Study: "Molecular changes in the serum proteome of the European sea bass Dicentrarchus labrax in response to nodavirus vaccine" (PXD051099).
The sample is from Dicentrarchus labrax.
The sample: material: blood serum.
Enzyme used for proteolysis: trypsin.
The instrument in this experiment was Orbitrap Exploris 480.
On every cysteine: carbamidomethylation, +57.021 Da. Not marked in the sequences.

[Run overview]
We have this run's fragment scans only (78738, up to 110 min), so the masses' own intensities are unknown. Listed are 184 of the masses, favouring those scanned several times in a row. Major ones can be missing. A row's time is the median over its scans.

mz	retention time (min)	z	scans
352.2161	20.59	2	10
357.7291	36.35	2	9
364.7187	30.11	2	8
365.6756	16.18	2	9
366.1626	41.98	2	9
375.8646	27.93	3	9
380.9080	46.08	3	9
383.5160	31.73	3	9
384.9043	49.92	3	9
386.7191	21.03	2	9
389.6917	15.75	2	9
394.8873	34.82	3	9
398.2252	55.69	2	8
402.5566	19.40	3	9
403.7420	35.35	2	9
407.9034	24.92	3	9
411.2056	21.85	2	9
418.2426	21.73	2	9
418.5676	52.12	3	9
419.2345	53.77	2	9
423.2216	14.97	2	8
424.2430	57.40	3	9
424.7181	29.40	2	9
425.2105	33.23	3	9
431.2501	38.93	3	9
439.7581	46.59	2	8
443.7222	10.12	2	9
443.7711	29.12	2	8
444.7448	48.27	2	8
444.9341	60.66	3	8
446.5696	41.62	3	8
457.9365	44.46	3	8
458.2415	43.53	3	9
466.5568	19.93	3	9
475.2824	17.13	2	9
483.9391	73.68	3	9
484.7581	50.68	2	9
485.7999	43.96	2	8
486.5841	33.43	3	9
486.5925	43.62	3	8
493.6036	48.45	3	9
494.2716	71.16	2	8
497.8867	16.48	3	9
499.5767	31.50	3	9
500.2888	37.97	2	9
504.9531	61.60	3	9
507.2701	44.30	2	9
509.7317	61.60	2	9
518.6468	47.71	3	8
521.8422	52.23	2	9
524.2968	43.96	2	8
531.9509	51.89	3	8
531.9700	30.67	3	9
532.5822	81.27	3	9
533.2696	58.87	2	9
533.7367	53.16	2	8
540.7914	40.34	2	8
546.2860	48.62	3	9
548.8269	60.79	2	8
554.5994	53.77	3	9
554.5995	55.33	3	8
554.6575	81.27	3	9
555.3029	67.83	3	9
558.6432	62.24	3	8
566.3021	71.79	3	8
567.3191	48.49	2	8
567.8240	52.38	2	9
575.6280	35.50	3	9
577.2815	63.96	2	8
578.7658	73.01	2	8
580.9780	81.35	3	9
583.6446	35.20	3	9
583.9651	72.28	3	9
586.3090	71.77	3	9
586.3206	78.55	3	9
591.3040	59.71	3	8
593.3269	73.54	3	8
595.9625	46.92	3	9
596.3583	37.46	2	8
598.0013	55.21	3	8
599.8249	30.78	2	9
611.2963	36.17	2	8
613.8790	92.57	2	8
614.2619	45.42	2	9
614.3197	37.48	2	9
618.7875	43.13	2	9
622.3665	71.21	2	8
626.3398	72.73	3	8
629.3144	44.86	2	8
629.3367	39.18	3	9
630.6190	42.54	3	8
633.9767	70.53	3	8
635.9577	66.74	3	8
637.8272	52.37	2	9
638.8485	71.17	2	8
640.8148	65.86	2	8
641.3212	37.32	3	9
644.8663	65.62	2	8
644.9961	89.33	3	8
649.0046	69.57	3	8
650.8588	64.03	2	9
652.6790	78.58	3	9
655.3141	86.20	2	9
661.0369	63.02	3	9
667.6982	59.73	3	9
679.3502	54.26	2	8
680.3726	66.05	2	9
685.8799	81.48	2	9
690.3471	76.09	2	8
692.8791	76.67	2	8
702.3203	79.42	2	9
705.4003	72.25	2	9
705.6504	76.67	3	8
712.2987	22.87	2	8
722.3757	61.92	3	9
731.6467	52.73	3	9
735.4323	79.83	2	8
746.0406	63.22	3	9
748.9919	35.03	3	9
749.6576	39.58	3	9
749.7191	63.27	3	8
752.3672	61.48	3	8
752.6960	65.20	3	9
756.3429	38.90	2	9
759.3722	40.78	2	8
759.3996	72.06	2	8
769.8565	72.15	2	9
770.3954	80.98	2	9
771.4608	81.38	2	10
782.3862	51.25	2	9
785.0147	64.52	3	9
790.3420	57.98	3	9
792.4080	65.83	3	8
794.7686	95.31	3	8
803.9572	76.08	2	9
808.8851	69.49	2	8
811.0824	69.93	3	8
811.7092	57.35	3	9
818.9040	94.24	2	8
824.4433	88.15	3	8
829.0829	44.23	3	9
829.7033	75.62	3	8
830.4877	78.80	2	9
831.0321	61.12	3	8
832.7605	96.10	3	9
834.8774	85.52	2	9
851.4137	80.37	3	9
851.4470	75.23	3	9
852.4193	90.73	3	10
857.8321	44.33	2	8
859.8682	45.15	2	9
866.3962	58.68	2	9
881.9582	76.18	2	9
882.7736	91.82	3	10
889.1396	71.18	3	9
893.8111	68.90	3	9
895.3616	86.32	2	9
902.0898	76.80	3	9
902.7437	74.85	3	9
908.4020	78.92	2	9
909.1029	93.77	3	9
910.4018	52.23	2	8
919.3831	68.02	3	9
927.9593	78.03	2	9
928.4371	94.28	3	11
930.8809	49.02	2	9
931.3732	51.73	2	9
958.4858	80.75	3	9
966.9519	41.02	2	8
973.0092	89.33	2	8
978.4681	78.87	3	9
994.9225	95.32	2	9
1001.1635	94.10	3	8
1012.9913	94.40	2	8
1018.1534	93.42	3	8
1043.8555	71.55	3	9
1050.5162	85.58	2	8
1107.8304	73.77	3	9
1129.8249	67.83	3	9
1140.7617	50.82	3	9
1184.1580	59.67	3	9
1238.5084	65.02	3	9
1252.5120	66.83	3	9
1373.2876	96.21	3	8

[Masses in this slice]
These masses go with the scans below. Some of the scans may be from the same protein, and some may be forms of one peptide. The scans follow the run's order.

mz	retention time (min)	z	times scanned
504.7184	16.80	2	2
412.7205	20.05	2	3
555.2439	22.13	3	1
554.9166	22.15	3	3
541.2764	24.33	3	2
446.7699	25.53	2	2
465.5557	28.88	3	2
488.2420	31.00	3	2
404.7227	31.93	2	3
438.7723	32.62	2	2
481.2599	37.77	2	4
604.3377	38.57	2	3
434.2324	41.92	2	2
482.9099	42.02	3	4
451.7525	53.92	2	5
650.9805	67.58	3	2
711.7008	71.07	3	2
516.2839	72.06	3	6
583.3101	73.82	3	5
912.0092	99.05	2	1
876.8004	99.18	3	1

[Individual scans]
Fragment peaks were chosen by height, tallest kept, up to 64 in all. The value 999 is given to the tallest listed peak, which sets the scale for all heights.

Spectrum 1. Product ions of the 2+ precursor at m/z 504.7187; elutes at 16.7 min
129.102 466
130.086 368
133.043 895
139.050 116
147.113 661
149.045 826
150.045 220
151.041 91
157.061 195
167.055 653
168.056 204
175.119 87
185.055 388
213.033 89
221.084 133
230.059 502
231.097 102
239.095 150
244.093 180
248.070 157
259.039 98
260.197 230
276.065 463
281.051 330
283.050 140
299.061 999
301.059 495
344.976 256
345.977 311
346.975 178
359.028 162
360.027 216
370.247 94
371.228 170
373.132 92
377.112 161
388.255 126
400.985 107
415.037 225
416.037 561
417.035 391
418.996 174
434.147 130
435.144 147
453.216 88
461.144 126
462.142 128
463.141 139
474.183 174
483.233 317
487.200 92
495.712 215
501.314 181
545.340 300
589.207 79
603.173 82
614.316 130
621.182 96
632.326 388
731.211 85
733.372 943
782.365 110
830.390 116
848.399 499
Sequence: CDTEDQIK 99%
From: Complement C4B (Chido/Rodgers blood group) (LOC127366977, A0A8C4ES51)
Marked peaks:
129.102 466 y1-H2O
130.086 368 y1-NH3
133.043 895 a1
139.050 116 ?
147.113 661 y1
149.045 826 ?
150.045 220 ?
151.041 91 ?
157.061 195 ?
167.055 653 ?
168.056 204 ?
175.119 87 ?
185.055 388 ?
213.033 89 ?
221.084 133 ?
230.059 502 ?
231.097 102 ?
239.095 150 ?
244.093 180 ?
248.070 157 a2
259.039 98 ?
260.197 230 y2
276.065 463 b2
281.051 330 ?
283.050 140 ?
299.061 999 ?
301.059 495 ?
344.976 256 ?
345.977 311 ?
346.975 178 ?
359.028 162 ?
360.027 216 ?
370.247 94 y3-H2O
371.228 170 y3-NH3
373.132 92 internal EDQ
377.112 161 b3
388.255 126 y3
400.985 107 ?
415.037 225 ?
416.037 561 ?
417.035 391 ?
418.996 174 ?
434.147 130 ?
435.144 147 ?
453.216 88 ?
461.144 126 ?
462.142 128 ?
463.141 139 ?
474.183 174 internal TEDQ
483.233 317 ?
487.200 92 ?
495.712 215 prec-H2O^2
501.314 181 ?
545.340 300 ?
589.207 79 ?
603.173 82 b5-H2O
614.316 130 y5-H2O
621.182 96 b5
632.326 388 y5
731.211 85 ?
733.372 943 y6
782.365 110 ?
830.390 116 y7-H2O
848.399 499 y7

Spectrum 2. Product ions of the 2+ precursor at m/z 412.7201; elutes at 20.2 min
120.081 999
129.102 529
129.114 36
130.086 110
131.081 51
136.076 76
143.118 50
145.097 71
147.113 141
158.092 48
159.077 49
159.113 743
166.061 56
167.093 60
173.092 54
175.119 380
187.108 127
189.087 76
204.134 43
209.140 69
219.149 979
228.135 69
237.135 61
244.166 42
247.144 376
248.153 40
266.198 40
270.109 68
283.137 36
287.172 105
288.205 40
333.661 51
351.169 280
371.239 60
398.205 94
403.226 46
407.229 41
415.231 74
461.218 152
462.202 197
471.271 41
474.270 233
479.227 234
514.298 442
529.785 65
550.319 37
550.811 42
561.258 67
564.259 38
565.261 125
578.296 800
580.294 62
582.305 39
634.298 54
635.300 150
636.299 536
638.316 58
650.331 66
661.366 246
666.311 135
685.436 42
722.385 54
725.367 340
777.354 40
Sequence: VFVQM(ox)GK 99%
From: Complement C4B (Chido/Rodgers blood group) (LOC127366977, A0A8C4ES51)
Marked peaks:
120.081 999 imm F
129.102 529 y1-H2O
129.114 36 ?
130.086 110 y1-NH3
131.081 51 ?
136.076 76 ?
143.118 50 ?
145.097 71 ?
147.113 141 y1
158.092 48 ?
159.077 49 ?
159.113 743 ?
166.061 56 ?
167.093 60 ?
173.092 54 ?
175.119 380 ?
187.108 127 y2-NH3
189.087 76 ?
204.134 43 y2
209.140 69 ?
219.149 979 a2
228.135 69 internal VQ
237.135 61 ?
244.166 42 ?
247.144 376 b2
248.153 40 ?
266.198 40 ?
270.109 68 ?
283.137 36 ?
287.172 105 y3-CH4SO
288.205 40 ?
333.661 51 ?
351.169 280 y3
371.239 60 ?
398.205 94 ?
403.226 46 ?
407.229 41 ?
415.231 74 y4-CH4SO
461.218 152 y4-H2O
462.202 197 y4-NH3
471.271 41 ?
474.270 233 b4
479.227 234 y4
514.298 442 y5-CH4SO
529.785 65 ?
550.319 37 ?
550.811 42 ?
561.258 67 ?
564.259 38 ?
565.261 125 ?
578.296 800 y5
580.294 62 ?
582.305 39 ?
634.298 54 ?
635.300 150 ?
636.299 536 ?
638.316 58 ?
650.331 66 ?
661.366 246 y6-CH4SO
666.311 135 ?
685.436 42 ?
722.385 54 ?
725.367 340 y6
777.354 40 ?

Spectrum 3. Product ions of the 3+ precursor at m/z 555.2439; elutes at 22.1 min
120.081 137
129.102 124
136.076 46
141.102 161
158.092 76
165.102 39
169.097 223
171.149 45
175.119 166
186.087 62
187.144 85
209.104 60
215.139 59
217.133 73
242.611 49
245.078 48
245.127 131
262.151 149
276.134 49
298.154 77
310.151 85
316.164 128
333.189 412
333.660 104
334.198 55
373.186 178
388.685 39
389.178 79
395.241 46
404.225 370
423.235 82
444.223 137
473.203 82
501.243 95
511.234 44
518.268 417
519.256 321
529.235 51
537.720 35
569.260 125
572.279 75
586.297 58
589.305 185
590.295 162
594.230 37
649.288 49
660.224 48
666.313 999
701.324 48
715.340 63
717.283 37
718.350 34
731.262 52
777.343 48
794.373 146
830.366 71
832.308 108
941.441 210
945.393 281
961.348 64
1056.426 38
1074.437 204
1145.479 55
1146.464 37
Sequence: ITAHYEDDEAN(deam)AASR 70%; or ITAHYEDDEANAASR as its M+1 isotope 20%
From: Complement C4B (Chido/Rodgers blood group) (LOC127366977, A0A8C4ES51)
Marked peaks, assuming the first:
120.081 137 ?
129.102 124 ?
136.076 46 imm Y
141.102 161 ?
158.092 76 y1-NH3
165.102 39 ?
169.097 223 ?
171.149 45 ?
175.119 166 y1
186.087 62 ?
187.144 85 a2
209.104 60 internal AH
215.139 59 b2
217.133 73 ?
242.611 49 ?
245.078 48 internal ED
245.127 131 y2-NH3
262.151 149 y2
276.134 49 ?
298.154 77 ?
310.151 85 internal TAH
316.164 128 y3-NH3
333.189 412 y3
333.660 104 ?
334.198 55 ?
373.186 178 ?
388.685 39 ?
389.178 79 ?
395.241 46 a4
404.225 370 y4
423.235 82 b4
444.223 137 ?
473.203 82 b8^2
501.243 95 y5-H2O
511.234 44 ?
518.268 417 ?
519.256 321 y5
529.235 51 ?
537.720 35 b9^2
569.260 125 ?
572.279 75 y6-H2O
586.297 58 b5
589.305 185 ?
590.295 162 y6
594.230 37 ?
649.288 49 ?
660.224 48 ?
666.313 999 ?
701.324 48 y7-H2O
715.340 63 b6
717.283 37 ?
718.350 34 ?
731.262 52 ?
777.343 48 ?
794.373 146 ?
830.366 71 b7
832.308 108 ?
941.441 210 ?
945.393 281 b8
961.348 64 ?
1056.426 38 b9-H2O
1074.437 204 b9
1145.479 55 b10
1146.464 37 ?

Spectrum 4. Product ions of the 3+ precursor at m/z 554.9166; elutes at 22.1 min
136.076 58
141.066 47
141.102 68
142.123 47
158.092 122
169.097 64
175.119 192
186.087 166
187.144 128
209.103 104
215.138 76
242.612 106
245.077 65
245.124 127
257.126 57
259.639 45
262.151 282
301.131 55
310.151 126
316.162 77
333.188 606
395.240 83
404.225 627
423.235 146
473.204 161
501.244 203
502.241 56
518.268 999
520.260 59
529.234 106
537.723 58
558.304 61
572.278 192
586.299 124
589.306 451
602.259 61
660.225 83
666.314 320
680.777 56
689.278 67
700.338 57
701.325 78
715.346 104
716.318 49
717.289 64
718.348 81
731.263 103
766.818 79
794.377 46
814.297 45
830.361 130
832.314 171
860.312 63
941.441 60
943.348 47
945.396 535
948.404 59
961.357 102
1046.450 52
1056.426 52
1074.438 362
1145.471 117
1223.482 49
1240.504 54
Sequence: ITAHYEDDEANAASR 99%
From: Complement C4B (Chido/Rodgers blood group) (LOC127366977, A0A8C4ES51)
Marked peaks:
136.076 58 imm Y
141.066 47 ?
141.102 68 ?
142.123 47 ?
158.092 122 y1-NH3
169.097 64 ?
175.119 192 y1
186.087 166 internal AN
187.144 128 a2
209.103 104 internal AH
215.138 76 b2
242.612 106 ?
245.077 65 internal ED
245.124 127 y2-NH3
257.126 57 internal ANA
259.639 45 y5^2
262.151 282 y2
301.131 55 internal HY
310.151 126 internal TAH
316.162 77 y3-NH3
333.188 606 y3
395.240 83 a4
404.225 627 y4
423.235 146 b4
473.204 161 b8^2
501.244 203 y5-NH3
502.241 56 ?
518.268 999 y5
520.260 59 ?
529.234 106 ?
537.723 58 b9^2
558.304 61 a5
572.278 192 y6-NH3
586.299 124 b5
589.306 451 y6
602.259 61 ?
660.225 83 ?
666.314 320 ?
680.777 56 y12-NH3^2
689.278 67 ?
700.338 57 y7-H2O
701.325 78 y7-NH3
715.346 104 b6
716.318 49 ?
717.289 64 ?
718.348 81 y7
731.263 103 ?
766.818 79 y14-NH3^2
794.377 46 ?
814.297 45 ?
830.361 130 b7
832.314 171 ?
860.312 63 ?
941.441 60 ?
943.348 47 ?
945.396 535 b8
948.404 59 y9
961.357 102 ?
1046.450 52 ?
1056.426 52 b9-H2O
1074.438 362 b9
1145.471 117 b10
1223.482 49 y11-NH3
1240.504 54 y11

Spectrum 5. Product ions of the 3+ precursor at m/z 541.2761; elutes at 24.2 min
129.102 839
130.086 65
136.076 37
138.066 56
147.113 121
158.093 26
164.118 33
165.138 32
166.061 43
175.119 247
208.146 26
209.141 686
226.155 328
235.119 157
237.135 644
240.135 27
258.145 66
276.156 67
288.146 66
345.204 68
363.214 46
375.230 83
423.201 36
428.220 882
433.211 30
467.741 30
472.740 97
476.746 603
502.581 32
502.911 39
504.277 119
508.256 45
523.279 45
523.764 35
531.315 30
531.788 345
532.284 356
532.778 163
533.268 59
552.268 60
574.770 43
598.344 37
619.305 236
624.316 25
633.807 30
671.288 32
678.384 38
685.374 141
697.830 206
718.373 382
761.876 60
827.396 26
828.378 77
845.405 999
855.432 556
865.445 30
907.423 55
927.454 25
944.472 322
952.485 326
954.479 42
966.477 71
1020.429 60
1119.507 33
Sequence: VKGAYHCQFGVVEK 90%
From: Complement C4B (Chido/Rodgers blood group) (LOC127366977, A0A8C4ES51)
Marked peaks:
129.102 839 y1-H2O
130.086 65 y1-NH3
136.076 37 imm Y
138.066 56 ?
147.113 121 y1
158.093 26 ?
164.118 33 ?
165.138 32 ?
166.061 43 ?
175.119 247 ?
208.146 26 ?
209.141 686 ?
226.155 328 ?
235.119 157 ?
237.135 644 ?
240.135 27 ?
258.145 66 y2-H2O
276.156 67 y2
288.146 66 ?
345.204 68 ?
363.214 46 ?
375.230 83 y3
423.201 36 ?
428.220 882 ?
433.211 30 ?
467.741 30 ?
472.740 97 ?
476.746 603 ?
502.581 32 ?
502.911 39 ?
504.277 119 ?
508.256 45 y13^3
523.279 45 ?
523.764 35 ?
531.315 30 y5
531.788 345 ?
532.284 356 ?
532.778 163 ?
533.268 59 ?
552.268 60 y9^2
574.770 43 b10^2
598.344 37 ?
619.305 236 ?
624.316 25 b11^2
633.807 30 y10^2
671.288 32 ?
678.384 38 y6
685.374 141 ?
697.830 206 y12^2
718.373 382 ?
761.876 60 y13^2
827.396 26 ?
828.378 77 ?
845.405 999 ?
855.432 556 ?
865.445 30 ?
907.423 55 ?
927.454 25 ?
944.472 322 ?
952.485 326 ?
954.479 42 ?
966.477 71 y8
1020.429 60 ?
1119.507 33 ?

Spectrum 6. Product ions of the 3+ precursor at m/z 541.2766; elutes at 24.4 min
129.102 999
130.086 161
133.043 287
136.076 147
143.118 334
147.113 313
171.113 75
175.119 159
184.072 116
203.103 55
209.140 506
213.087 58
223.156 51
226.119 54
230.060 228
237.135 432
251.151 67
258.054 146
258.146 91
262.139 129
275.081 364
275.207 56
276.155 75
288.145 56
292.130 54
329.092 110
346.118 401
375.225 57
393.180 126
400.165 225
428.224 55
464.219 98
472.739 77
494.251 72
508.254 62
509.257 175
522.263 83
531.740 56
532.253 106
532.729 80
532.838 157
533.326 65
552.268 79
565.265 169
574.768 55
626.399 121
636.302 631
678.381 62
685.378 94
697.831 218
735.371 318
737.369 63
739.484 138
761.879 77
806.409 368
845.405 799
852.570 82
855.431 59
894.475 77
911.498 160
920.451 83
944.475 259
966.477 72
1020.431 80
The same precursor as scan 5 and at about the same time. The peaks in common include scan 5's y2, y3, y6, y8, y9^2, y12^2, y13^2 and y13^3.
Sequence: VKGAYHCQFGVVEK 90%
From: Complement C4B (Chido/Rodgers blood group) (LOC127366977, A0A8C4ES51)
Marked peaks:
129.102 999 y1-H2O
130.086 161 y1-NH3
133.043 287 imm C(cam)
136.076 147 imm Y
143.118 334 ?
147.113 313 y1
171.113 75 ?
175.119 159 ?
184.072 116 ?
203.103 55 ?
209.140 506 ?
213.087 58 ?
223.156 51 ?
226.119 54 ?
230.060 228 ?
237.135 432 ?
251.151 67 ?
258.054 146 ?
258.146 91 y2-H2O
262.139 129 ?
275.081 364 ?
275.207 56 ?
276.155 75 y2
288.145 56 ?
292.130 54 ?
329.092 110 ?
346.118 401 ?
375.225 57 y3
393.180 126 ?
400.165 225 ?
428.224 55 ?
464.219 98 ?
472.739 77 ?
494.251 72 ?
508.254 62 y13^3
509.257 175 ?
522.263 83 ?
531.740 56 ?
532.253 106 ?
532.729 80 ?
532.838 157 ?
533.326 65 ?
552.268 79 y9^2
565.265 169 ?
574.768 55 b10^2
626.399 121 ?
636.302 631 ?
678.381 62 y6
685.378 94 ?
697.831 218 y12^2
735.371 318 ?
737.369 63 ?
739.484 138 ?
761.879 77 y13^2
806.409 368 ?
845.405 799 ?
852.570 82 ?
855.431 59 ?
894.475 77 ?
911.498 160 ?
920.451 83 ?
944.475 259 ?
966.477 72 y8
1020.431 80 ?
Probably co-isolated: CNAVATAMDK, charge 2, m/z 540.74; its peaks: y2 (262.139), b2 (275.081), b3 (346.118), y3 (393.180), y4 (464.219), y5 (565.265), y6 (636.302), y7 (735.371), y8 (806.409), y9 (920.451)

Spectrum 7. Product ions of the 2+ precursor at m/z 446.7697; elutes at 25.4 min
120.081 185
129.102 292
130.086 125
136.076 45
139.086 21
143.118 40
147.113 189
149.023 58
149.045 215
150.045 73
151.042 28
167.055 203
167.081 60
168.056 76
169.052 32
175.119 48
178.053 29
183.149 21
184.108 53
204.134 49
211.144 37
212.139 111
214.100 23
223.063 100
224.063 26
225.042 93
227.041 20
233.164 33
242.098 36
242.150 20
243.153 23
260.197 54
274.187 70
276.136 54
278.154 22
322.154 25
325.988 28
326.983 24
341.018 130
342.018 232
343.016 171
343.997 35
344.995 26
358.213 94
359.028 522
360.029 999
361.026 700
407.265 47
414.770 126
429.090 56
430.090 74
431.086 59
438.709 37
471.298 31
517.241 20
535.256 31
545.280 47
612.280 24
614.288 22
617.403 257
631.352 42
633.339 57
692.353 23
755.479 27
Sequence: M(ox)KPIFIK 90%
From: Complement C4B (Chido/Rodgers blood group) (LOC127366977, A0A8C4ES51)
Marked peaks:
120.081 185 imm F
129.102 292 y1-H2O
130.086 125 y1-NH3
136.076 45 ?
139.086 21 ?
143.118 40 ?
147.113 189 y1
149.023 58 ?
149.045 215 ?
150.045 73 ?
151.042 28 ?
167.055 203 ?
167.081 60 ?
168.056 76 ?
169.052 32 ?
175.119 48 ?
178.053 29 ?
183.149 21 ?
184.108 53 ?
204.134 49 ?
211.144 37 ?
212.139 111 b2-CH4SO
214.100 23 ?
223.063 100 ?
224.063 26 ?
225.042 93 ?
227.041 20 ?
233.164 33 ?
242.098 36 ?
242.150 20 ?
243.153 23 ?
260.197 54 y2
274.187 70 ?
276.136 54 b2
278.154 22 ?
322.154 25 ?
325.988 28 ?
326.983 24 ?
341.018 130 ?
342.018 232 ?
343.016 171 ?
343.997 35 ?
344.995 26 ?
358.213 94 ?
359.028 522 ?
360.029 999 ?
361.026 700 ?
407.265 47 y3
414.770 126 prec-CH4SO^2
429.090 56 ?
430.090 74 ?
431.086 59 ?
438.709 37 ?
471.298 31 ?
517.241 20 ?
535.256 31 ?
545.280 47 ?
612.280 24 ?
614.288 22 ?
617.403 257 y5
631.352 42 ?
633.339 57 b5
692.353 23 ?
755.479 27 ?

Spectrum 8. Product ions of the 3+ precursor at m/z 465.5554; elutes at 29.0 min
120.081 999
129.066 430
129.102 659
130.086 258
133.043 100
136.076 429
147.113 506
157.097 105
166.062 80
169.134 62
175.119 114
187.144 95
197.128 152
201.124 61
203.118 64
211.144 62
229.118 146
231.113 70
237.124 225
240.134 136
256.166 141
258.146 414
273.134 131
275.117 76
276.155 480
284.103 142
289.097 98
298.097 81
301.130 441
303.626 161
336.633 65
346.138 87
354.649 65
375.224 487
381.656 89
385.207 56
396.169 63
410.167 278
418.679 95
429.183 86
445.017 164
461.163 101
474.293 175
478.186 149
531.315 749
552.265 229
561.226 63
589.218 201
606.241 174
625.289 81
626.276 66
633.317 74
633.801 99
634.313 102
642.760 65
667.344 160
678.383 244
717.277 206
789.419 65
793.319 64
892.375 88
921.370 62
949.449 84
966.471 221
Compared with scan 5, this peptide measures about 227.16 Da lighter. Recurring here: scan 5's y1, y2, y3, y5, y6, y8, y9^2 and y10^2.
Sequence: GAYHCQFGVVEK 99%
From: Complement C4B (Chido/Rodgers blood group) (LOC127366977, A0A8C4ES51)
Marked peaks:
120.081 999 imm F
129.066 430 b2
129.102 659 y1-H2O
130.086 258 y1-NH3
133.043 100 imm C(cam)
136.076 429 imm Y
147.113 506 y1
157.097 105 internal GV
166.062 80 ?
169.134 62 ?
175.119 114 ?
187.144 95 ?
197.128 152 ?
201.124 61 internal VE-CO
203.118 64 ?
211.144 62 ?
229.118 146 internal VE
231.113 70 ?
237.124 225 ?
240.134 136 ?
256.166 141 internal GVV
258.146 414 y2-H2O
273.134 131 internal YH-CO
275.117 76 ?
276.155 480 y2
284.103 142 ?
289.097 98 internal CQ
298.097 81 internal HC
301.130 441 internal YH
303.626 161 ?
336.633 65 ?
346.138 87 ?
354.649 65 ?
375.224 487 y3
381.656 89 ?
385.207 56 internal GVVE
396.169 63 ?
410.167 278 ?
418.679 95 ?
429.183 86 b4
445.017 164 ?
461.163 101 internal YHC
474.293 175 y4
478.186 149 ?
531.315 749 y5
552.265 229 y9^2
561.226 63 a5
589.218 201 b5
606.241 174 ?
625.289 81 y10-NH3^2
626.276 66 ?
633.317 74 ?
633.801 99 y10^2
634.313 102 ?
642.760 65 ?
667.344 160 ?
678.383 244 y6
717.277 206 b6
789.419 65 y7-NH3
793.319 64 ?
892.375 88 ?
921.370 62 b8
949.449 84 y8-NH3
966.471 221 y8

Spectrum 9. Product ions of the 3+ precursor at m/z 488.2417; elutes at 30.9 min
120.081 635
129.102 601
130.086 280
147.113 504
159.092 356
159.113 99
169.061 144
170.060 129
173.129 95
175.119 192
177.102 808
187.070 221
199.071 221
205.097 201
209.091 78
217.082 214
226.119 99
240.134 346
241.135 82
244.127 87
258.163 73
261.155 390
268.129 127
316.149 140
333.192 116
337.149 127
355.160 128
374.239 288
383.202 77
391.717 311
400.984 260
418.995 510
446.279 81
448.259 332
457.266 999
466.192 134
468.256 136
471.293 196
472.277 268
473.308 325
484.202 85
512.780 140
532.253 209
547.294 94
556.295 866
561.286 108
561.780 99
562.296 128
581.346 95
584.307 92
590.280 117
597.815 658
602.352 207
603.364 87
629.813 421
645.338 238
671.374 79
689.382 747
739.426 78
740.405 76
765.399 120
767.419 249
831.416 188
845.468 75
Sequence: GFM(ox)SELPQRPER 99%
From: Complement C4B (Chido/Rodgers blood group) (LOC127366977, A0A8C4ES51)
Marked peaks:
120.081 635 imm F
129.102 601 ?
130.086 280 ?
147.113 504 ?
159.092 356 ?
159.113 99 ?
169.061 144 ?
170.060 129 ?
173.129 95 ?
175.119 192 y1
177.102 808 a2
187.070 221 ?
199.071 221 ?
205.097 201 b2
209.091 78 ?
217.082 214 ?
226.119 99 ?
240.134 346 ?
241.135 82 ?
244.127 87 ?
258.163 73 ?
261.155 390 ?
268.129 127 ?
316.149 140 ?
333.192 116 ?
337.149 127 ?
355.160 128 ?
374.239 288 ?
383.202 77 y3-H2O
391.717 311 y6^2
400.984 260 ?
418.995 510 ?
446.279 81 ?
448.259 332 y7^2
457.266 999 ?
466.192 134 ?
468.256 136 ?
471.293 196 ?
472.277 268 ?
473.308 325 ?
484.202 85 ?
512.780 140 y8^2
532.253 209 ?
547.294 94 y9-H2O^2
556.295 866 y9^2
561.286 108 ?
561.780 99 ?
562.296 128 ?
581.346 95 ?
584.307 92 ?
590.280 117 ?
597.815 658 y10-CH4SO^2
602.352 207 ?
603.364 87 ?
629.813 421 y10^2
645.338 238 ?
671.374 79 ?
689.382 747 ?
739.426 78 ?
740.405 76 ?
765.399 120 y6-NH3
767.419 249 ?
831.416 188 ?
845.468 75 ?
Probably co-isolated: EGVSEVLNK, charge 2, m/z 487.76; its peaks: y1 (147.113), b2 (187.070), y2 (261.155), y3 (374.239), y4 (473.308), y5 (602.352), y6 (689.382), y8 (845.468)

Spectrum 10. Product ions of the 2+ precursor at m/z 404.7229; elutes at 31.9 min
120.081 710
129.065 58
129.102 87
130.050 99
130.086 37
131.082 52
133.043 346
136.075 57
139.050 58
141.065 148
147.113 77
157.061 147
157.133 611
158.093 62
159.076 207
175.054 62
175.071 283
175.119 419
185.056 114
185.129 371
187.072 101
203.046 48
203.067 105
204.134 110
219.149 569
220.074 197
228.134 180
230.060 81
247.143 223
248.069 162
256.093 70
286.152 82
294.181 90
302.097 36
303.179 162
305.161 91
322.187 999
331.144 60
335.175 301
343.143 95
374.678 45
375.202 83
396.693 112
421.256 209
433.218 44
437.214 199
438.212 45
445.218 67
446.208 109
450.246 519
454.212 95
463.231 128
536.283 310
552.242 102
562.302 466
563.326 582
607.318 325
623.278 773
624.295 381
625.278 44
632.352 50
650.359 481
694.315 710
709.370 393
Relative to scan 2, this peptide measures about 15.99 Da lighter. Recurring here: that scan's b2, y1 and y2. Shifted by that mass: scan 2's y3 to 335.175, y4 to 463.231, y5 to 562.302, y6 to 709.370.
Sequence: VFVQMGK 99%
From: Complement C4B (Chido/Rodgers blood group) (LOC127366977, A0A8C4ES51)
Marked peaks:
120.081 710 imm F
129.065 58 ?
129.102 87 y1-H2O
130.050 99 ?
130.086 37 y1-NH3
131.082 52 ?
133.043 346 ?
136.075 57 ?
139.050 58 ?
141.065 148 ?
147.113 77 y1
157.061 147 ?
157.133 611 ?
158.093 62 ?
159.076 207 ?
175.054 62 ?
175.071 283 ?
175.119 419 ?
185.056 114 ?
185.129 371 ?
187.072 101 ?
203.046 48 ?
203.067 105 ?
204.134 110 y2
219.149 569 a2
220.074 197 ?
228.134 180 ?
230.060 81 ?
247.143 223 b2
248.069 162 ?
256.093 70 ?
286.152 82 ?
294.181 90 ?
302.097 36 ?
303.179 162 ?
305.161 91 ?
322.187 999 ?
331.144 60 ?
335.175 301 y3
343.143 95 ?
374.678 45 ?
375.202 83 internal FVQ
396.693 112 ?
421.256 209 ?
433.218 44 ?
437.214 199 ?
438.212 45 ?
445.218 67 ?
446.208 109 y4-NH3
450.246 519 ?
454.212 95 ?
463.231 128 y4
536.283 310 ?
552.242 102 ?
562.302 466 y5
563.326 582 ?
607.318 325 ?
623.278 773 ?
624.295 381 ?
625.278 44 ?
632.352 50 ?
650.359 481 ?
694.315 710 ?
709.370 393 y6
Probably co-isolated: LAADDFR, charge 2, m/z 404.20; its peaks: y1 (175.119), b2 (185.129), y2 (322.187), y3 (437.214), y4 (552.242), y5 (623.278), y6 (694.315)

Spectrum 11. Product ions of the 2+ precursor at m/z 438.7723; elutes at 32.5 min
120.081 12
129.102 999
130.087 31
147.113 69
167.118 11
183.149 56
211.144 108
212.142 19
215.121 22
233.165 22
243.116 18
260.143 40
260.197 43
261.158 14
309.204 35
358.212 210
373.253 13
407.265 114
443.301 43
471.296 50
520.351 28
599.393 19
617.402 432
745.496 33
Compared with scan 7, the neutral mass is about 15.99 Da lighter. The peaks in common include scan 7's y1, y2, y3 and y5. Shifted by that mass: scan 7's b2 to 260.143.
Sequence: MKPIFIK 99%
From: Complement C4B (Chido/Rodgers blood group) (LOC127366977, A0A8C4ES51)
Marked peaks:
120.081 12 imm F
129.102 999 y1-H2O
130.087 31 y1-NH3
147.113 69 y1
167.118 11 ?
183.149 56 ?
211.144 108 ?
212.142 19 ?
215.121 22 ?
233.165 22 ?
243.116 18 b2-NH3
260.143 40 b2
260.197 43 y2
261.158 14 ?
309.204 35 y5^2
358.212 210 internal PIF
373.253 13 y6^2
407.265 114 y3
443.301 43 ?
471.296 50 internal PIFI
520.351 28 y4
599.393 19 ?
617.402 432 y5
745.496 33 y6

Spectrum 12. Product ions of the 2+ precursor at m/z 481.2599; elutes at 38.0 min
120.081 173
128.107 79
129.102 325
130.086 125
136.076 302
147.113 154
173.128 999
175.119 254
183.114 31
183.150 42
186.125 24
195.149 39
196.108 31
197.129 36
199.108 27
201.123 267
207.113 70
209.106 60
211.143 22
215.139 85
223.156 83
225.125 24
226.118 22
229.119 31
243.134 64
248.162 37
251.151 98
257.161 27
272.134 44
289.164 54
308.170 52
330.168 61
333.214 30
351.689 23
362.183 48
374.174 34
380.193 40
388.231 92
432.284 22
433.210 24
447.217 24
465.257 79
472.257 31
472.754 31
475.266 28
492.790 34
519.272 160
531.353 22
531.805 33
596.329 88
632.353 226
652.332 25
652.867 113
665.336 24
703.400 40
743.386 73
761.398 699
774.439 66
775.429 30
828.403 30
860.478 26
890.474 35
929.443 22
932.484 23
Sequence: TVELMVNR 99%
From: Complement C4B (Chido/Rodgers blood group) (LOC127366977, A0A8C4ES51)
Marked peaks:
120.081 173 ?
128.107 79 ?
129.102 325 ?
130.086 125 ?
136.076 302 ?
147.113 154 ?
173.128 999 a2
175.119 254 y1
183.114 31 b2-H2O
183.150 42 ?
186.125 24 ?
195.149 39 ?
196.108 31 ?
197.129 36 ?
199.108 27 ?
201.123 267 b2
207.113 70 ?
209.106 60 ?
211.143 22 ?
215.139 85 internal EL-CO
223.156 83 ?
225.125 24 internal EL-H2O
226.118 22 ?
229.119 31 internal VE
243.134 64 internal EL
248.162 37 ?
251.151 98 ?
257.161 27 ?
272.134 44 y2-NH3
289.164 54 y2
308.170 52 y5-NH3^2
330.168 61 b3
333.214 30 ?
351.689 23 ?
362.183 48 ?
374.174 34 internal ELM
380.193 40 ?
388.231 92 y3
432.284 22 ?
433.210 24 ?
447.217 24 ?
465.257 79 ?
472.257 31 prec-H2O^2
472.754 31 ?
475.266 28 ?
492.790 34 ?
519.272 160 y4
531.353 22 ?
531.805 33 ?
596.329 88 ?
632.353 226 y5
652.332 25 ?
652.867 113 ?
665.336 24 ?
703.400 40 ?
743.386 73 y6-H2O
761.398 699 y6
774.439 66 ?
775.429 30 ?
828.403 30 ?
860.478 26 ?
890.474 35 ?
929.443 22 ?
932.484 23 ?

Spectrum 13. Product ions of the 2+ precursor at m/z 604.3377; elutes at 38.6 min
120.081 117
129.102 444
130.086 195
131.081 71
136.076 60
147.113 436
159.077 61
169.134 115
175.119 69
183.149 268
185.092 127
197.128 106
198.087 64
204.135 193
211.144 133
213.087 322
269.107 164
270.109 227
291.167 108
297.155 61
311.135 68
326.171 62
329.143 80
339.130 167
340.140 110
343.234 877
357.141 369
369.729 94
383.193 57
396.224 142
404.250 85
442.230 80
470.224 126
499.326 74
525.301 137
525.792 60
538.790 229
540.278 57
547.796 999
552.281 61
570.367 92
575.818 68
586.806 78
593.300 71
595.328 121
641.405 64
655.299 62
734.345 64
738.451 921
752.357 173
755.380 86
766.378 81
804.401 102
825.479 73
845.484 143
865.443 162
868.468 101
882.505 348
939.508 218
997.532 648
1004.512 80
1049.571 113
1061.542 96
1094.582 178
Sequence: LPDGSPAAGVPVK 99%
From: Complement C4B (Chido/Rodgers blood group) (LOC127366977, A0A8C4ES51)
Marked peaks:
120.081 117 ?
129.102 444 y1-H2O
130.086 195 y1-NH3
131.081 71 ?
136.076 60 ?
147.113 436 y1
159.077 61 ?
169.134 115 internal VP-CO
175.119 69 ?
183.149 268 a2
185.092 127 internal SP
197.128 106 internal VP
198.087 64 ?
204.135 193 ?
211.144 133 b2
213.087 322 internal PD
269.107 164 ?
270.109 227 internal PDG
291.167 108 ?
297.155 61 internal PAAG
311.135 68 ?
326.171 62 b3
329.143 80 ?
339.130 167 ?
340.140 110 ?
343.234 877 y3
357.141 369 internal PDGS
369.729 94 y8^2
383.193 57 b4
396.224 142 internal PAAGV
404.250 85 ?
442.230 80 a5
470.224 126 b5
499.326 74 y5
525.301 137 ?
525.792 60 ?
538.790 229 y12-H2O^2
540.278 57 ?
547.796 999 y12^2
552.281 61 ?
570.367 92 y6
575.818 68 ?
586.806 78 ?
593.300 71 ?
595.328 121 prec-H2O^2
641.405 64 y7
655.299 62 ?
734.345 64 ?
738.451 921 y8
752.357 173 ?
755.380 86 ?
766.378 81 b9
804.401 102 ?
825.479 73 y9
845.484 143 ?
865.443 162 b10
868.468 101 ?
882.505 348 y10
939.508 218 ?
997.532 648 y11
1004.512 80 ?
1049.571 113 ?
1061.542 96 ?
1094.582 178 y12
Probably co-isolated: GTGFGIRDLSGK, charge 2, m/z 604.32; its peaks: b2 (159.077), y2 (204.135), y3 (291.167), y4 (404.250), b8 (804.401), y8 (845.484), b10 (1004.512), y10 (1049.571), b11 (1061.542)

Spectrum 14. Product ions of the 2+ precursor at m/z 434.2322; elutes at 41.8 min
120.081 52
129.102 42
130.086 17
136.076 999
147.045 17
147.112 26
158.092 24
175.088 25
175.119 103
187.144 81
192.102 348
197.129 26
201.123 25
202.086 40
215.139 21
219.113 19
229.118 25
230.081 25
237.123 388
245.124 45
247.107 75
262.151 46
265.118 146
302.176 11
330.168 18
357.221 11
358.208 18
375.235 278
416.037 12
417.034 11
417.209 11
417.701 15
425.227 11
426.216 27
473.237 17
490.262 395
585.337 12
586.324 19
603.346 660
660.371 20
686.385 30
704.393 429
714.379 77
Sequence: YTIDLSR 99%
From: Complement C4B (Chido/Rodgers blood group) (LOC127366977, A0A8C4ES51)
Marked peaks:
120.081 52 ?
129.102 42 ?
130.086 17 ?
136.076 999 imm Y
147.045 17 ?
147.112 26 ?
158.092 24 y1-NH3
175.088 25 ?
175.119 103 y1
187.144 81 internal TI-CO
192.102 348 ?
197.129 26 internal TI-H2O
201.123 25 internal LS
202.086 40 ?
215.139 21 internal TI
219.113 19 ?
229.118 25 internal ID
230.081 25 ?
237.123 388 a2
245.124 45 y2-NH3
247.107 75 b2-H2O
262.151 46 y2
265.118 146 b2
302.176 11 y5^2
330.168 18 internal TID
357.221 11 y3-H2O
358.208 18 y3-NH3
375.235 278 y3
416.037 12 ?
417.034 11 ?
417.209 11 ?
417.701 15 ?
425.227 11 prec-H2O^2
426.216 27 ?
473.237 17 y4-NH3
490.262 395 y4
585.337 12 y5-H2O
586.324 19 y5-NH3
603.346 660 y5
660.371 20 ?
686.385 30 y6-H2O
704.393 429 y6
714.379 77 ?

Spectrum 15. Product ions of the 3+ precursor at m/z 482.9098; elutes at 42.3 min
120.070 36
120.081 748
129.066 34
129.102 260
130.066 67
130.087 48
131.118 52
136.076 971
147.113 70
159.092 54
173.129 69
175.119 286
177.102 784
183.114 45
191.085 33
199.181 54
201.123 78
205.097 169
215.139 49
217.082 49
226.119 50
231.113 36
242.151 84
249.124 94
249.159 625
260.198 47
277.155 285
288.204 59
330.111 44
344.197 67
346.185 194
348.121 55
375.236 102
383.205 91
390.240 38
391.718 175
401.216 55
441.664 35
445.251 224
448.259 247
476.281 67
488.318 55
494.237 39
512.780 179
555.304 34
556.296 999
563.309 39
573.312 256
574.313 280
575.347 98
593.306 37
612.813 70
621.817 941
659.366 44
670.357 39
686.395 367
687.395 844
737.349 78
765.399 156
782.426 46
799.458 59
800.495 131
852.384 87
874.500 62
Against scan 9, the neutral mass is about 16.00 Da lighter. The peaks in common include that scan's b2, y1, y6^2, y7^2, y8^2 and y9^2. Shifted by that mass, divided by the ion's charge: that scan's y10^2 to 621.817.
Sequence: GFMSELPQRPER 99%
From: Complement C4B (Chido/Rodgers blood group) (LOC127366977, A0A8C4ES51)
Marked peaks:
120.070 36 ?
120.081 748 imm F
129.066 34 ?
129.102 260 ?
130.066 67 ?
130.087 48 ?
131.118 52 ?
136.076 971 ?
147.113 70 ?
159.092 54 ?
173.129 69 ?
175.119 286 y1
177.102 784 a2
183.114 45 ?
191.085 33 ?
199.181 54 ?
201.123 78 ?
205.097 169 b2
215.139 49 ?
217.082 49 internal SE
226.119 50 internal PQ
231.113 36 ?
242.151 84 ?
249.124 94 ?
249.159 625 ?
260.198 47 ?
277.155 285 ?
288.204 59 ?
330.111 44 internal MSE-H2O
344.197 67 ?
346.185 194 ?
348.121 55 internal MSE
375.236 102 ?
383.205 91 y3-H2O
390.240 38 ?
391.718 175 y6^2
401.216 55 y3
441.664 35 ?
445.251 224 ?
448.259 247 y7^2
476.281 67 ?
488.318 55 ?
494.237 39 ?
512.780 179 y8^2
555.304 34 ?
556.296 999 y9^2
563.309 39 ?
573.312 256 ?
574.313 280 ?
575.347 98 ?
593.306 37 ?
612.813 70 y10-H2O^2
621.817 941 y10^2
659.366 44 ?
670.357 39 ?
686.395 367 ?
687.395 844 ?
737.349 78 ?
765.399 156 y6-NH3
782.426 46 y6
799.458 59 ?
800.495 131 ?
852.384 87 ?
874.500 62 ?
Probably co-isolated: YLLQVGNR, charge 2, m/z 481.77; its peaks: b2 (277.155), y3 (346.185), b3 (390.240), y4 (445.251), y5 (573.312), y6 (686.395)

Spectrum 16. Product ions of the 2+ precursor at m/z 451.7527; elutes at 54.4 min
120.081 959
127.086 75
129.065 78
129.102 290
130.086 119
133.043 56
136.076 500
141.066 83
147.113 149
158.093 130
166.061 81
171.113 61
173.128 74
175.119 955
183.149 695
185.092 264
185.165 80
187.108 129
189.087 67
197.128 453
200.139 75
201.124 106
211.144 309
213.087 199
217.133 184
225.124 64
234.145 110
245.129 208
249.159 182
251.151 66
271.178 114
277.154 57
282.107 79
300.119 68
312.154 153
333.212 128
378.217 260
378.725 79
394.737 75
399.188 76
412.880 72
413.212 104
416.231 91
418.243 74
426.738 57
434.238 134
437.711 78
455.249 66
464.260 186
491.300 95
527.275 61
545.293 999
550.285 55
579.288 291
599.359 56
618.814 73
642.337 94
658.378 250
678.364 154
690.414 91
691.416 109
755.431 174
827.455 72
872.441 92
Sequence: FPIPDVSK 99%
From: Complement C4B (Chido/Rodgers blood group) (LOC127366977, A0A8C4ES51)
Marked peaks:
120.081 959 imm F
127.086 75 ?
129.065 78 ?
129.102 290 y1-H2O
130.086 119 y1-NH3
133.043 56 ?
136.076 500 ?
141.066 83 ?
147.113 149 y1
158.093 130 ?
166.061 81 ?
171.113 61 ?
173.128 74 ?
175.119 955 ?
183.149 695 ?
185.092 264 ?
185.165 80 ?
187.108 129 ?
189.087 67 ?
197.128 453 ?
200.139 75 ?
201.124 106 ?
211.144 309 ?
213.087 199 ?
217.133 184 a2
225.124 64 ?
234.145 110 y2
245.129 208 b2
249.159 182 ?
251.151 66 ?
271.178 114 ?
277.154 57 ?
282.107 79 ?
300.119 68 ?
312.154 153 internal PDV
333.212 128 y3
378.217 260 y7^2
378.725 79 ?
394.737 75 ?
399.188 76 internal PDVS
412.880 72 ?
413.212 104 ?
416.231 91 ?
418.243 74 ?
426.738 57 ?
434.238 134 ?
437.711 78 ?
455.249 66 ?
464.260 186 ?
491.300 95 ?
527.275 61 ?
545.293 999 y5
550.285 55 ?
579.288 291 ?
599.359 56 ?
618.814 73 ?
642.337 94 ?
658.378 250 y6
678.364 154 ?
690.414 91 ?
691.416 109 ?
755.431 174 y7
827.455 72 ?
872.441 92 ?

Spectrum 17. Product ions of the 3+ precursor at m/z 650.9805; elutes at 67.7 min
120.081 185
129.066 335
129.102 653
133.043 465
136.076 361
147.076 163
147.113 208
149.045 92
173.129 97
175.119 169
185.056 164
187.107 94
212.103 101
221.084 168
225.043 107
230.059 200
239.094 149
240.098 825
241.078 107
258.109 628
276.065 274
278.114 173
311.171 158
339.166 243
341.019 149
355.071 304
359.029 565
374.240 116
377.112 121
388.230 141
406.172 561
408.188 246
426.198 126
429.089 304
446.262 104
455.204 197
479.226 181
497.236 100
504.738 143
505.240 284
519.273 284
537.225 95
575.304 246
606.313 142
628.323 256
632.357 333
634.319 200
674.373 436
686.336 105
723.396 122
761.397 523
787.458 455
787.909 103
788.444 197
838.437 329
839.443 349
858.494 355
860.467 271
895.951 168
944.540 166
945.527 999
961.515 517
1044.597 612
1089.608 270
Compared with scan 1, the neutral mass is about 942.50 Da heavier. Recurring here: scan 1's b2 and b3. Shifted by that mass: that scan's y1 to 1089.608 (y9 here).
Sequence: CDTEDQIKTVELMVNR 99%
From: Complement C4B (Chido/Rodgers blood group) (LOC127366977, A0A8C4ES51)
Marked peaks:
120.081 185 ?
129.066 335 ?
129.102 653 ?
133.043 465 a1
136.076 361 ?
147.076 163 ?
147.113 208 ?
149.045 92 ?
173.129 97 ?
175.119 169 y1
185.056 164 ?
187.107 94 ?
212.103 101 ?
221.084 168 ?
225.043 107 ?
230.059 200 ?
239.094 149 ?
240.098 825 ?
241.078 107 ?
258.109 628 ?
276.065 274 b2
278.114 173 ?
311.171 158 ?
339.166 243 ?
341.019 149 ?
355.071 304 ?
359.029 565 ?
374.240 116 ?
377.112 121 b3
388.230 141 y3
406.172 561 ?
408.188 246 ?
426.198 126 ?
429.089 304 ?
446.262 104 ?
455.204 197 ?
479.226 181 ?
497.236 100 ?
504.738 143 ?
505.240 284 ?
519.273 284 y4
537.225 95 ?
575.304 246 ?
606.313 142 ?
628.323 256 ?
632.357 333 y5
634.319 200 ?
674.373 436 ?
686.336 105 ?
723.396 122 y12^2
761.397 523 y6
787.458 455 ?
787.909 103 y13^2
788.444 197 ?
838.437 329 y14^2
839.443 349 ?
858.494 355 ?
860.467 271 y7
895.951 168 y15^2
944.540 166 ?
945.527 999 ?
961.515 517 y8
1044.597 612 ?
1089.608 270 y9

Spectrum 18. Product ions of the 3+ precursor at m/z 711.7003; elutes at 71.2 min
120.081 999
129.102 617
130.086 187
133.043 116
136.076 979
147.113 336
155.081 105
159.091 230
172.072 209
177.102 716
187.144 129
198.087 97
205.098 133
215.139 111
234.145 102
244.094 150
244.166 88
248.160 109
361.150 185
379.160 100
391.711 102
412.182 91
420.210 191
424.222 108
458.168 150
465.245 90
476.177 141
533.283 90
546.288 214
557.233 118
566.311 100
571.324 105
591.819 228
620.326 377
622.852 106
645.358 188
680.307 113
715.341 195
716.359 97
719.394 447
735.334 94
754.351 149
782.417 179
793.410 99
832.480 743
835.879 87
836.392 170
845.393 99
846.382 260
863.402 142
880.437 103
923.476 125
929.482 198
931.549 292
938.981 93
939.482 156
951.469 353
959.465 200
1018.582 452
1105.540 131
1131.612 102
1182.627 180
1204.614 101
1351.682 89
Sequence: DNRFFISAPGVFHVGVNEK 99%
From: Complement C4B (Chido/Rodgers blood group) (LOC127366977, A0A8C4ES51)
Marked peaks:
120.081 999 imm F
129.102 617 y1-H2O
130.086 187 y1-NH3
133.043 116 ?
136.076 979 ?
147.113 336 y1
155.081 105 ?
159.091 230 ?
172.072 209 ?
177.102 716 ?
187.144 129 ?
198.087 97 ?
205.098 133 ?
215.139 111 ?
234.145 102 ?
244.094 150 ?
244.166 88 ?
248.160 109 ?
361.150 185 ?
379.160 100 ?
391.711 102 y7^2
412.182 91 ?
420.210 191 ?
424.222 108 ?
458.168 150 ?
465.245 90 y8^2
476.177 141 ?
533.283 90 ?
546.288 214 y5
557.233 118 ?
566.311 100 ?
571.324 105 ?
591.819 228 y11^2
620.326 377 ?
622.852 106 ?
645.358 188 y6
680.307 113 ?
715.341 195 ?
716.359 97 ?
719.394 447 ?
735.334 94 ?
754.351 149 ?
782.417 179 y7
793.410 99 ?
832.480 743 ?
835.879 87 ?
836.392 170 ?
845.393 99 ?
846.382 260 ?
863.402 142 b7-NH3
880.437 103 b7
923.476 125 a8
929.482 198 y8
931.549 292 ?
938.981 93 ?
939.482 156 ?
951.469 353 b8
959.465 200 ?
1018.582 452 ?
1105.540 131 b10
1131.612 102 ?
1182.627 180 y11
1204.614 101 b11
1351.682 89 b12

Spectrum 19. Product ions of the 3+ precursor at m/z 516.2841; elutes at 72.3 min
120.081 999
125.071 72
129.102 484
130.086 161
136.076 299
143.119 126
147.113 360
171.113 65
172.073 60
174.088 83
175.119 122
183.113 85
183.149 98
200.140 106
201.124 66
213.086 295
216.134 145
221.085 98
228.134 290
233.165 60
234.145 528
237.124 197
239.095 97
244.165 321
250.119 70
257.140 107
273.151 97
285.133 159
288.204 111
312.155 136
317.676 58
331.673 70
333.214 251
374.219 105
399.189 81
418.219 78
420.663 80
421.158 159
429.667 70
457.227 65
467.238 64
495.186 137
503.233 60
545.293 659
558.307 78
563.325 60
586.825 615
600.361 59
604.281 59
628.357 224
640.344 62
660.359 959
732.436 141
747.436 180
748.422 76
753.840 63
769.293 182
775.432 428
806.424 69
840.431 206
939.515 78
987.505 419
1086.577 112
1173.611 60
Relative to scan 16, this peptide measures about 644.34 Da heavier. Shared peaks include that scan's y1, y2, y3 and y5.
Sequence: GGIFGGRFPIPDVSK 99%
From: Complement C4B (Chido/Rodgers blood group) (LOC127366977, A0A8C4ES51)
Marked peaks:
120.081 999 imm F
125.071 72 ?
129.102 484 y1-H2O
130.086 161 y1-NH3
136.076 299 ?
143.119 126 internal GI-CO
147.113 360 y1
171.113 65 internal GI
172.073 60 ?
174.088 83 ?
175.119 122 ?
183.113 85 ?
183.149 98 ?
200.140 106 a3
201.124 66 ?
213.086 295 internal PD
216.134 145 y2-H2O
221.085 98 ?
228.134 290 b3
233.165 60 ?
234.145 528 y2
237.124 197 ?
239.095 97 ?
244.165 321 ?
250.119 70 ?
257.140 107 ?
273.151 97 y5^2
285.133 159 ?
288.204 111 ?
312.155 136 internal PDV
317.676 58 ?
331.673 70 ?
333.214 251 y3
374.219 105 ?
399.189 81 internal PDVS
418.219 78 internal FGGR
420.663 80 ?
421.158 159 ?
429.667 70 ?
457.227 65 ?
467.238 64 ?
495.186 137 ?
503.233 60 ?
545.293 659 y5
558.307 78 ?
563.325 60 ?
586.825 615 y11^2
600.361 59 ?
604.281 59 ?
628.357 224 ?
640.344 62 ?
660.359 959 y12^2
732.436 141 ?
747.436 180 ?
748.422 76 ?
753.840 63 ?
769.293 182 ?
775.432 428 ?
806.424 69 ?
840.431 206 ?
939.515 78 ?
987.505 419 ?
1086.577 112 ?
1173.611 60 ?

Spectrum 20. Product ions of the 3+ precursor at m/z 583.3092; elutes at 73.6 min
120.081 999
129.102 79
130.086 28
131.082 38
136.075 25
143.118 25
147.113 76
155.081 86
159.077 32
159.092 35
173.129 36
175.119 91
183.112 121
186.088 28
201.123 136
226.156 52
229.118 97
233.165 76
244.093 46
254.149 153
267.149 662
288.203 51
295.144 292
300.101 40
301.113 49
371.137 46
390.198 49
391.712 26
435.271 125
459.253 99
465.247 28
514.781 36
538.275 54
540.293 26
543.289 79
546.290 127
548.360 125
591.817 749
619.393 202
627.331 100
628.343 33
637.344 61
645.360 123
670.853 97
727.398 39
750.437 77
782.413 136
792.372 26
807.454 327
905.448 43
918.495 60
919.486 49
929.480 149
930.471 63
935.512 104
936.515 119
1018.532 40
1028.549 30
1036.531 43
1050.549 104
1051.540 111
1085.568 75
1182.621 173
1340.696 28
Compared with scan 18, this peptide measures about 385.17 Da lighter. Shared peaks include scan 18's y5, y6, y7, y7^2, y8, y8^2, y11 and y11^2.
Sequence: FFISAPGVFHVGVNEK 99%
From: Complement C4B (Chido/Rodgers blood group) (LOC127366977, A0A8C4ES51)
Marked peaks:
120.081 999 imm F
129.102 79 y1-H2O
130.086 28 y1-NH3
131.082 38 internal SA-CO
136.075 25 ?
143.118 25 ?
147.113 76 y1
155.081 86 internal PG
159.077 32 internal SA
159.092 35 ?
173.129 36 internal IS-CO
175.119 91 ?
183.112 121 internal IS-H2O
186.088 28 ?
201.123 136 internal IS
226.156 52 ?
229.118 97 ?
233.165 76 ?
244.093 46 internal NE
254.149 153 internal PGV
267.149 662 a2
288.203 51 ?
295.144 292 b2
300.101 40 ?
301.113 49 ?
371.137 46 ?
390.198 49 y3
391.712 26 y7^2
435.271 125 ?
459.253 99 ?
465.247 28 y8^2
514.781 36 y9^2
538.275 54 internal PGVFH
540.293 26 ?
543.289 79 y10^2
546.290 127 y5
548.360 125 ?
591.817 749 y11^2
619.393 202 ?
627.331 100 y12^2
628.343 33 ?
637.344 61 internal PGVFHV
645.360 123 y6
670.853 97 y13^2
727.398 39 y14^2
750.437 77 ?
782.413 136 y7
792.372 26 ?
807.454 327 ?
905.448 43 ?
918.495 60 ?
919.486 49 ?
929.480 149 y8
930.471 63 ?
935.512 104 ?
936.515 119 ?
1018.532 40 ?
1028.549 30 y9
1036.531 43 ?
1050.549 104 ?
1051.540 111 ?
1085.568 75 y10
1182.621 173 y11
1340.696 28 y13
Probably co-isolated: LDQGMALFIR, charge 2, m/z 582.32; its peaks: y1 (175.119), b2 (229.118), y2 (288.203), y3 (435.271), y5 (619.393), y6 (750.437), y7 (807.454), y8 (935.512)

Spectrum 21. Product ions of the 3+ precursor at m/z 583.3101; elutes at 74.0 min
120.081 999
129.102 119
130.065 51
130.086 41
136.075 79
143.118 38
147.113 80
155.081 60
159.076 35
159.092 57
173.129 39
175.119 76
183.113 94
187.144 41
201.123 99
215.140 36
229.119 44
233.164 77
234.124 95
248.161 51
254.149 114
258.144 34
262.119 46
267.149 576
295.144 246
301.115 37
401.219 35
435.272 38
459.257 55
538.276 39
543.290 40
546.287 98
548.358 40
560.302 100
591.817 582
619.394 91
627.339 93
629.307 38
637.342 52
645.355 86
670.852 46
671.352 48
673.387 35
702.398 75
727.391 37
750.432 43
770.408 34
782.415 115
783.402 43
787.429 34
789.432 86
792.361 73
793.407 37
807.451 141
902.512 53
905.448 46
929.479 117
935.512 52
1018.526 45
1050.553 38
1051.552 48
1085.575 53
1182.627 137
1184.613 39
Same precursor as scan 20 and at about the same time. Shared peaks include that scan's y8, y10, y10^2, y11, y11^2, y12^2, y13^2 and y14^2.
Sequence: FFISAPGVFHVGVNEK 99%
From: Complement C4B (Chido/Rodgers blood group) (LOC127366977, A0A8C4ES51)
Marked peaks:
120.081 999 imm F
129.102 119 y1-H2O
130.065 51 ?
130.086 41 y1-NH3
136.075 79 ?
143.118 38 ?
147.113 80 y1
155.081 60 internal PG
159.076 35 internal SA
159.092 57 ?
173.129 39 internal IS-CO
175.119 76 ?
183.113 94 internal IS-H2O
187.144 41 ?
201.123 99 internal IS
215.140 36 ?
229.119 44 ?
233.164 77 ?
234.124 95 ?
248.161 51 ?
254.149 114 internal PGV
258.144 34 y2-H2O
262.119 46 ?
267.149 576 a2
295.144 246 b2
301.115 37 ?
401.219 35 internal PGVF
435.272 38 ?
459.257 55 ?
538.276 39 internal PGVFH
543.290 40 y10^2
546.287 98 y5
548.358 40 ?
560.302 100 ?
591.817 582 y11^2
619.394 91 ?
627.339 93 y12^2
629.307 38 ?
637.342 52 internal PGVFHV
645.355 86 y6
670.852 46 y13^2
671.352 48 y13^2+i
673.387 35 ?
702.398 75 ?
727.391 37 y14^2
750.432 43 ?
770.408 34 ?
782.415 115 y7
783.402 43 ?
787.429 34 ?
789.432 86 ?
792.361 73 ?
793.407 37 ?
807.451 141 ?
902.512 53 ?
905.448 46 ?
929.479 117 y8
935.512 52 ?
1018.526 45 ?
1050.553 38 ?
1051.552 48 ?
1085.575 53 y10
1182.627 137 y11
1184.613 39 ?
Probably co-isolated: LDQGMALFIR, charge 2, m/z 582.32; its peaks: y1 (175.119), b2 (229.119), y3 (435.272), y4 (548.358), y5 (619.394), y6 (750.432), y7 (807.451), y8 (935.512)

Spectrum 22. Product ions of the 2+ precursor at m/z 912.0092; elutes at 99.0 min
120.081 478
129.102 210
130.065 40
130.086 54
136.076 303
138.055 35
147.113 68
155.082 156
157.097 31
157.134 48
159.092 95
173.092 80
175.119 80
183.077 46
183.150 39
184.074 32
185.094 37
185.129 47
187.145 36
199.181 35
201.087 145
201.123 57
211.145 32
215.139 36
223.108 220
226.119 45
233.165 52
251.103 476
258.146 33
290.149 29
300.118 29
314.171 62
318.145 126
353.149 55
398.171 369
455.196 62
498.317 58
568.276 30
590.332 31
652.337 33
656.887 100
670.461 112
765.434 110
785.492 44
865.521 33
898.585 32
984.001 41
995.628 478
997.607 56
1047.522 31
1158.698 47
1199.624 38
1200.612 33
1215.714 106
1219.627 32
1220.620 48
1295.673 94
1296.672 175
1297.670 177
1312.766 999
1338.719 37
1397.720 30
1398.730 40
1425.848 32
Sequence: SYFLPGYPLDVVVVVR 99%
From: Complement C4B (Chido/Rodgers blood group) (LOC127366977, A0A8C4ES51)
Marked peaks:
120.081 478 imm F
129.102 210 ?
130.065 40 ?
130.086 54 ?
136.076 303 imm Y
138.055 35 ?
147.113 68 ?
155.082 156 internal PG
157.097 31 ?
157.134 48 ?
159.092 95 ?
173.092 80 ?
175.119 80 y1
183.077 46 ?
183.150 39 internal LP-CO
184.074 32 ?
185.094 37 ?
185.129 47 ?
187.145 36 ?
199.181 35 ?
201.087 145 ?
201.123 57 ?
211.145 32 internal LP
215.139 36 ?
223.108 220 a2
226.119 45 ?
233.165 52 ?
251.103 476 b2
258.146 33 ?
290.149 29 ?
300.118 29 ?
314.171 62 internal DVV
318.145 126 internal PGY
353.149 55 ?
398.171 369 b3
455.196 62 ?
498.317 58 y9^2
568.276 30 ?
590.332 31 ?
652.337 33 ?
656.887 100 y12^2
670.461 112 y6
765.434 110 ?
785.492 44 y7
865.521 33 ?
898.585 32 ?
984.001 41 ?
995.628 478 y9
997.607 56 ?
1047.522 31 ?
1158.698 47 y10
1199.624 38 ?
1200.612 33 ?
1215.714 106 y11
1219.627 32 ?
1220.620 48 ?
1295.673 94 ?
1296.672 175 ?
1297.670 177 ?
1312.766 999 y12
1338.719 37 ?
1397.720 30 ?
1398.730 40 ?
1425.848 32 y13

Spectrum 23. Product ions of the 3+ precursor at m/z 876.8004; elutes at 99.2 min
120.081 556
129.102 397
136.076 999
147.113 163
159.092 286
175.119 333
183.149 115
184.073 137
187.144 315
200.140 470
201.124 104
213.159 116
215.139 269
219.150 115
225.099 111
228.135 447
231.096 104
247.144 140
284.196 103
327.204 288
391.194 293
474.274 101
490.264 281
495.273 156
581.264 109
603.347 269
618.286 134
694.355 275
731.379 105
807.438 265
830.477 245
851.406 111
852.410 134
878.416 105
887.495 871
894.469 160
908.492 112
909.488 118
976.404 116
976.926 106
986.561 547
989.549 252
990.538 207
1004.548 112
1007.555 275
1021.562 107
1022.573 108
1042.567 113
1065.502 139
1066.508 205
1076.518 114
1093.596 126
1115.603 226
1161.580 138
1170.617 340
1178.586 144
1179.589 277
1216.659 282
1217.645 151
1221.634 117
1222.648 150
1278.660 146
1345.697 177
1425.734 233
Sequence: SHLNEIISLYLETEVGNIIVSER 99%
From: Complement C4B (Chido/Rodgers blood group) (LOC127366977, A0A8C4ES51)
Marked peaks:
120.081 556 ?
129.102 397 ?
136.076 999 imm Y
147.113 163 ?
159.092 286 ?
175.119 333 y1
183.149 115 ?
184.073 137 ?
187.144 315 ?
200.140 470 internal LN-CO
201.124 104 internal IS
213.159 116 internal IV
215.139 269 ?
219.150 115 ?
225.099 111 b2
228.135 447 internal LN
231.096 104 internal ET
247.144 140 ?
284.196 103 ?
327.204 288 ?
391.194 293 y3
474.274 101 ?
490.264 281 y4
495.273 156 b9-H2O^2
581.264 109 b5
603.347 269 y5
618.286 134 ?
694.355 275 b6
731.379 105 ?
807.438 265 b7
830.477 245 y7
851.406 111 ?
852.410 134 ?
878.416 105 ?
887.495 871 y8
894.469 160 b8
908.492 112 ?
909.488 118 ?
976.404 116 ?
976.926 106 ?
986.561 547 y9
989.549 252 b9-H2O
990.538 207 ?
1004.548 112 ?
1007.555 275 b9
1021.562 107 ?
1022.573 108 ?
1042.567 113 ?
1065.502 139 ?
1066.508 205 ?
1076.518 114 ?
1093.596 126 ?
1115.603 226 y10
1161.580 138 ?
1170.617 340 b10
1178.586 144 ?
1179.589 277 ?
1216.659 282 y11
1217.645 151 ?
1221.634 117 ?
1222.648 150 ?
1278.660 146 ?
1345.697 177 y12
1425.734 233 ?

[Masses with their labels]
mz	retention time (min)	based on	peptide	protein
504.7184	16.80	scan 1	CDTEDQIK	Complement C4B (Chido/Rodgers blood group) (A0A8C4ES51)
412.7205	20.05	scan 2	VFVQM(ox)GK	Complement C4B (Chido/Rodgers blood group) (A0A8C4ES51)
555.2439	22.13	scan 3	ITAHYEDDEAN(deam)AASR (uncertain)	Complement C4B (Chido/Rodgers blood group) (A0A8C4ES51)
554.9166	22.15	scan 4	ITAHYEDDEANAASR	Complement C4B (Chido/Rodgers blood group) (A0A8C4ES51)
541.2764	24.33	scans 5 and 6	VKGAYHCQFGVVEK	Complement C4B (Chido/Rodgers blood group) (A0A8C4ES51)
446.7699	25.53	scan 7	M(ox)KPIFIK	Complement C4B (Chido/Rodgers blood group) (A0A8C4ES51)
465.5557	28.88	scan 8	GAYHCQFGVVEK	Complement C4B (Chido/Rodgers blood group) (A0A8C4ES51)
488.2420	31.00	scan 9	GFM(ox)SELPQRPER	Complement C4B (Chido/Rodgers blood group) (A0A8C4ES51)
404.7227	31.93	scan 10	VFVQMGK	Complement C4B (Chido/Rodgers blood group) (A0A8C4ES51)
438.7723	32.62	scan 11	MKPIFIK	Complement C4B (Chido/Rodgers blood group) (A0A8C4ES51)
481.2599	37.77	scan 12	TVELMVNR	Complement C4B (Chido/Rodgers blood group) (A0A8C4ES51)
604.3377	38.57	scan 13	LPDGSPAAGVPVK	Complement C4B (Chido/Rodgers blood group) (A0A8C4ES51)
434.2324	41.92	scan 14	YTIDLSR	Complement C4B (Chido/Rodgers blood group) (A0A8C4ES51)
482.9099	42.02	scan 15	GFMSELPQRPER	Complement C4B (Chido/Rodgers blood group) (A0A8C4ES51)
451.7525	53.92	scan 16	FPIPDVSK	Complement C4B (Chido/Rodgers blood group) (A0A8C4ES51)
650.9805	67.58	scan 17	CDTEDQIKTVELMVNR	Complement C4B (Chido/Rodgers blood group) (A0A8C4ES51)
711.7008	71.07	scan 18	DNRFFISAPGVFHVGVNEK	Complement C4B (Chido/Rodgers blood group) (A0A8C4ES51)
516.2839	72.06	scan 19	GGIFGGRFPIPDVSK	Complement C4B (Chido/Rodgers blood group) (A0A8C4ES51)
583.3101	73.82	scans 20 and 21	FFISAPGVFHVGVNEK	Complement C4B (Chido/Rodgers blood group) (A0A8C4ES51)
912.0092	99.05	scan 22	SYFLPGYPLDVVVVVR	Complement C4B (Chido/Rodgers blood group) (A0A8C4ES51)
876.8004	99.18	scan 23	SHLNEIISLYLETEVGNIIVSER	Complement C4B (Chido/Rodgers blood group) (A0A8C4ES51)

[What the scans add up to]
- Scans 1, 2, 3, 4, 5, 6, 7, 8, 9, 10, 11, 12, 13, 14, 15, 16, 17, 18, 19, 20, 21, 22 and 23: 17 peptides of Complement C4B (Chido/Rodgers blood group) (LOC127366977, A0A8C4ES51). These scans cover residues 23-71, 76-103, 187-201, 207-221, 265-278, 286-292, 363-369 and 372-400 of its 1708 residues.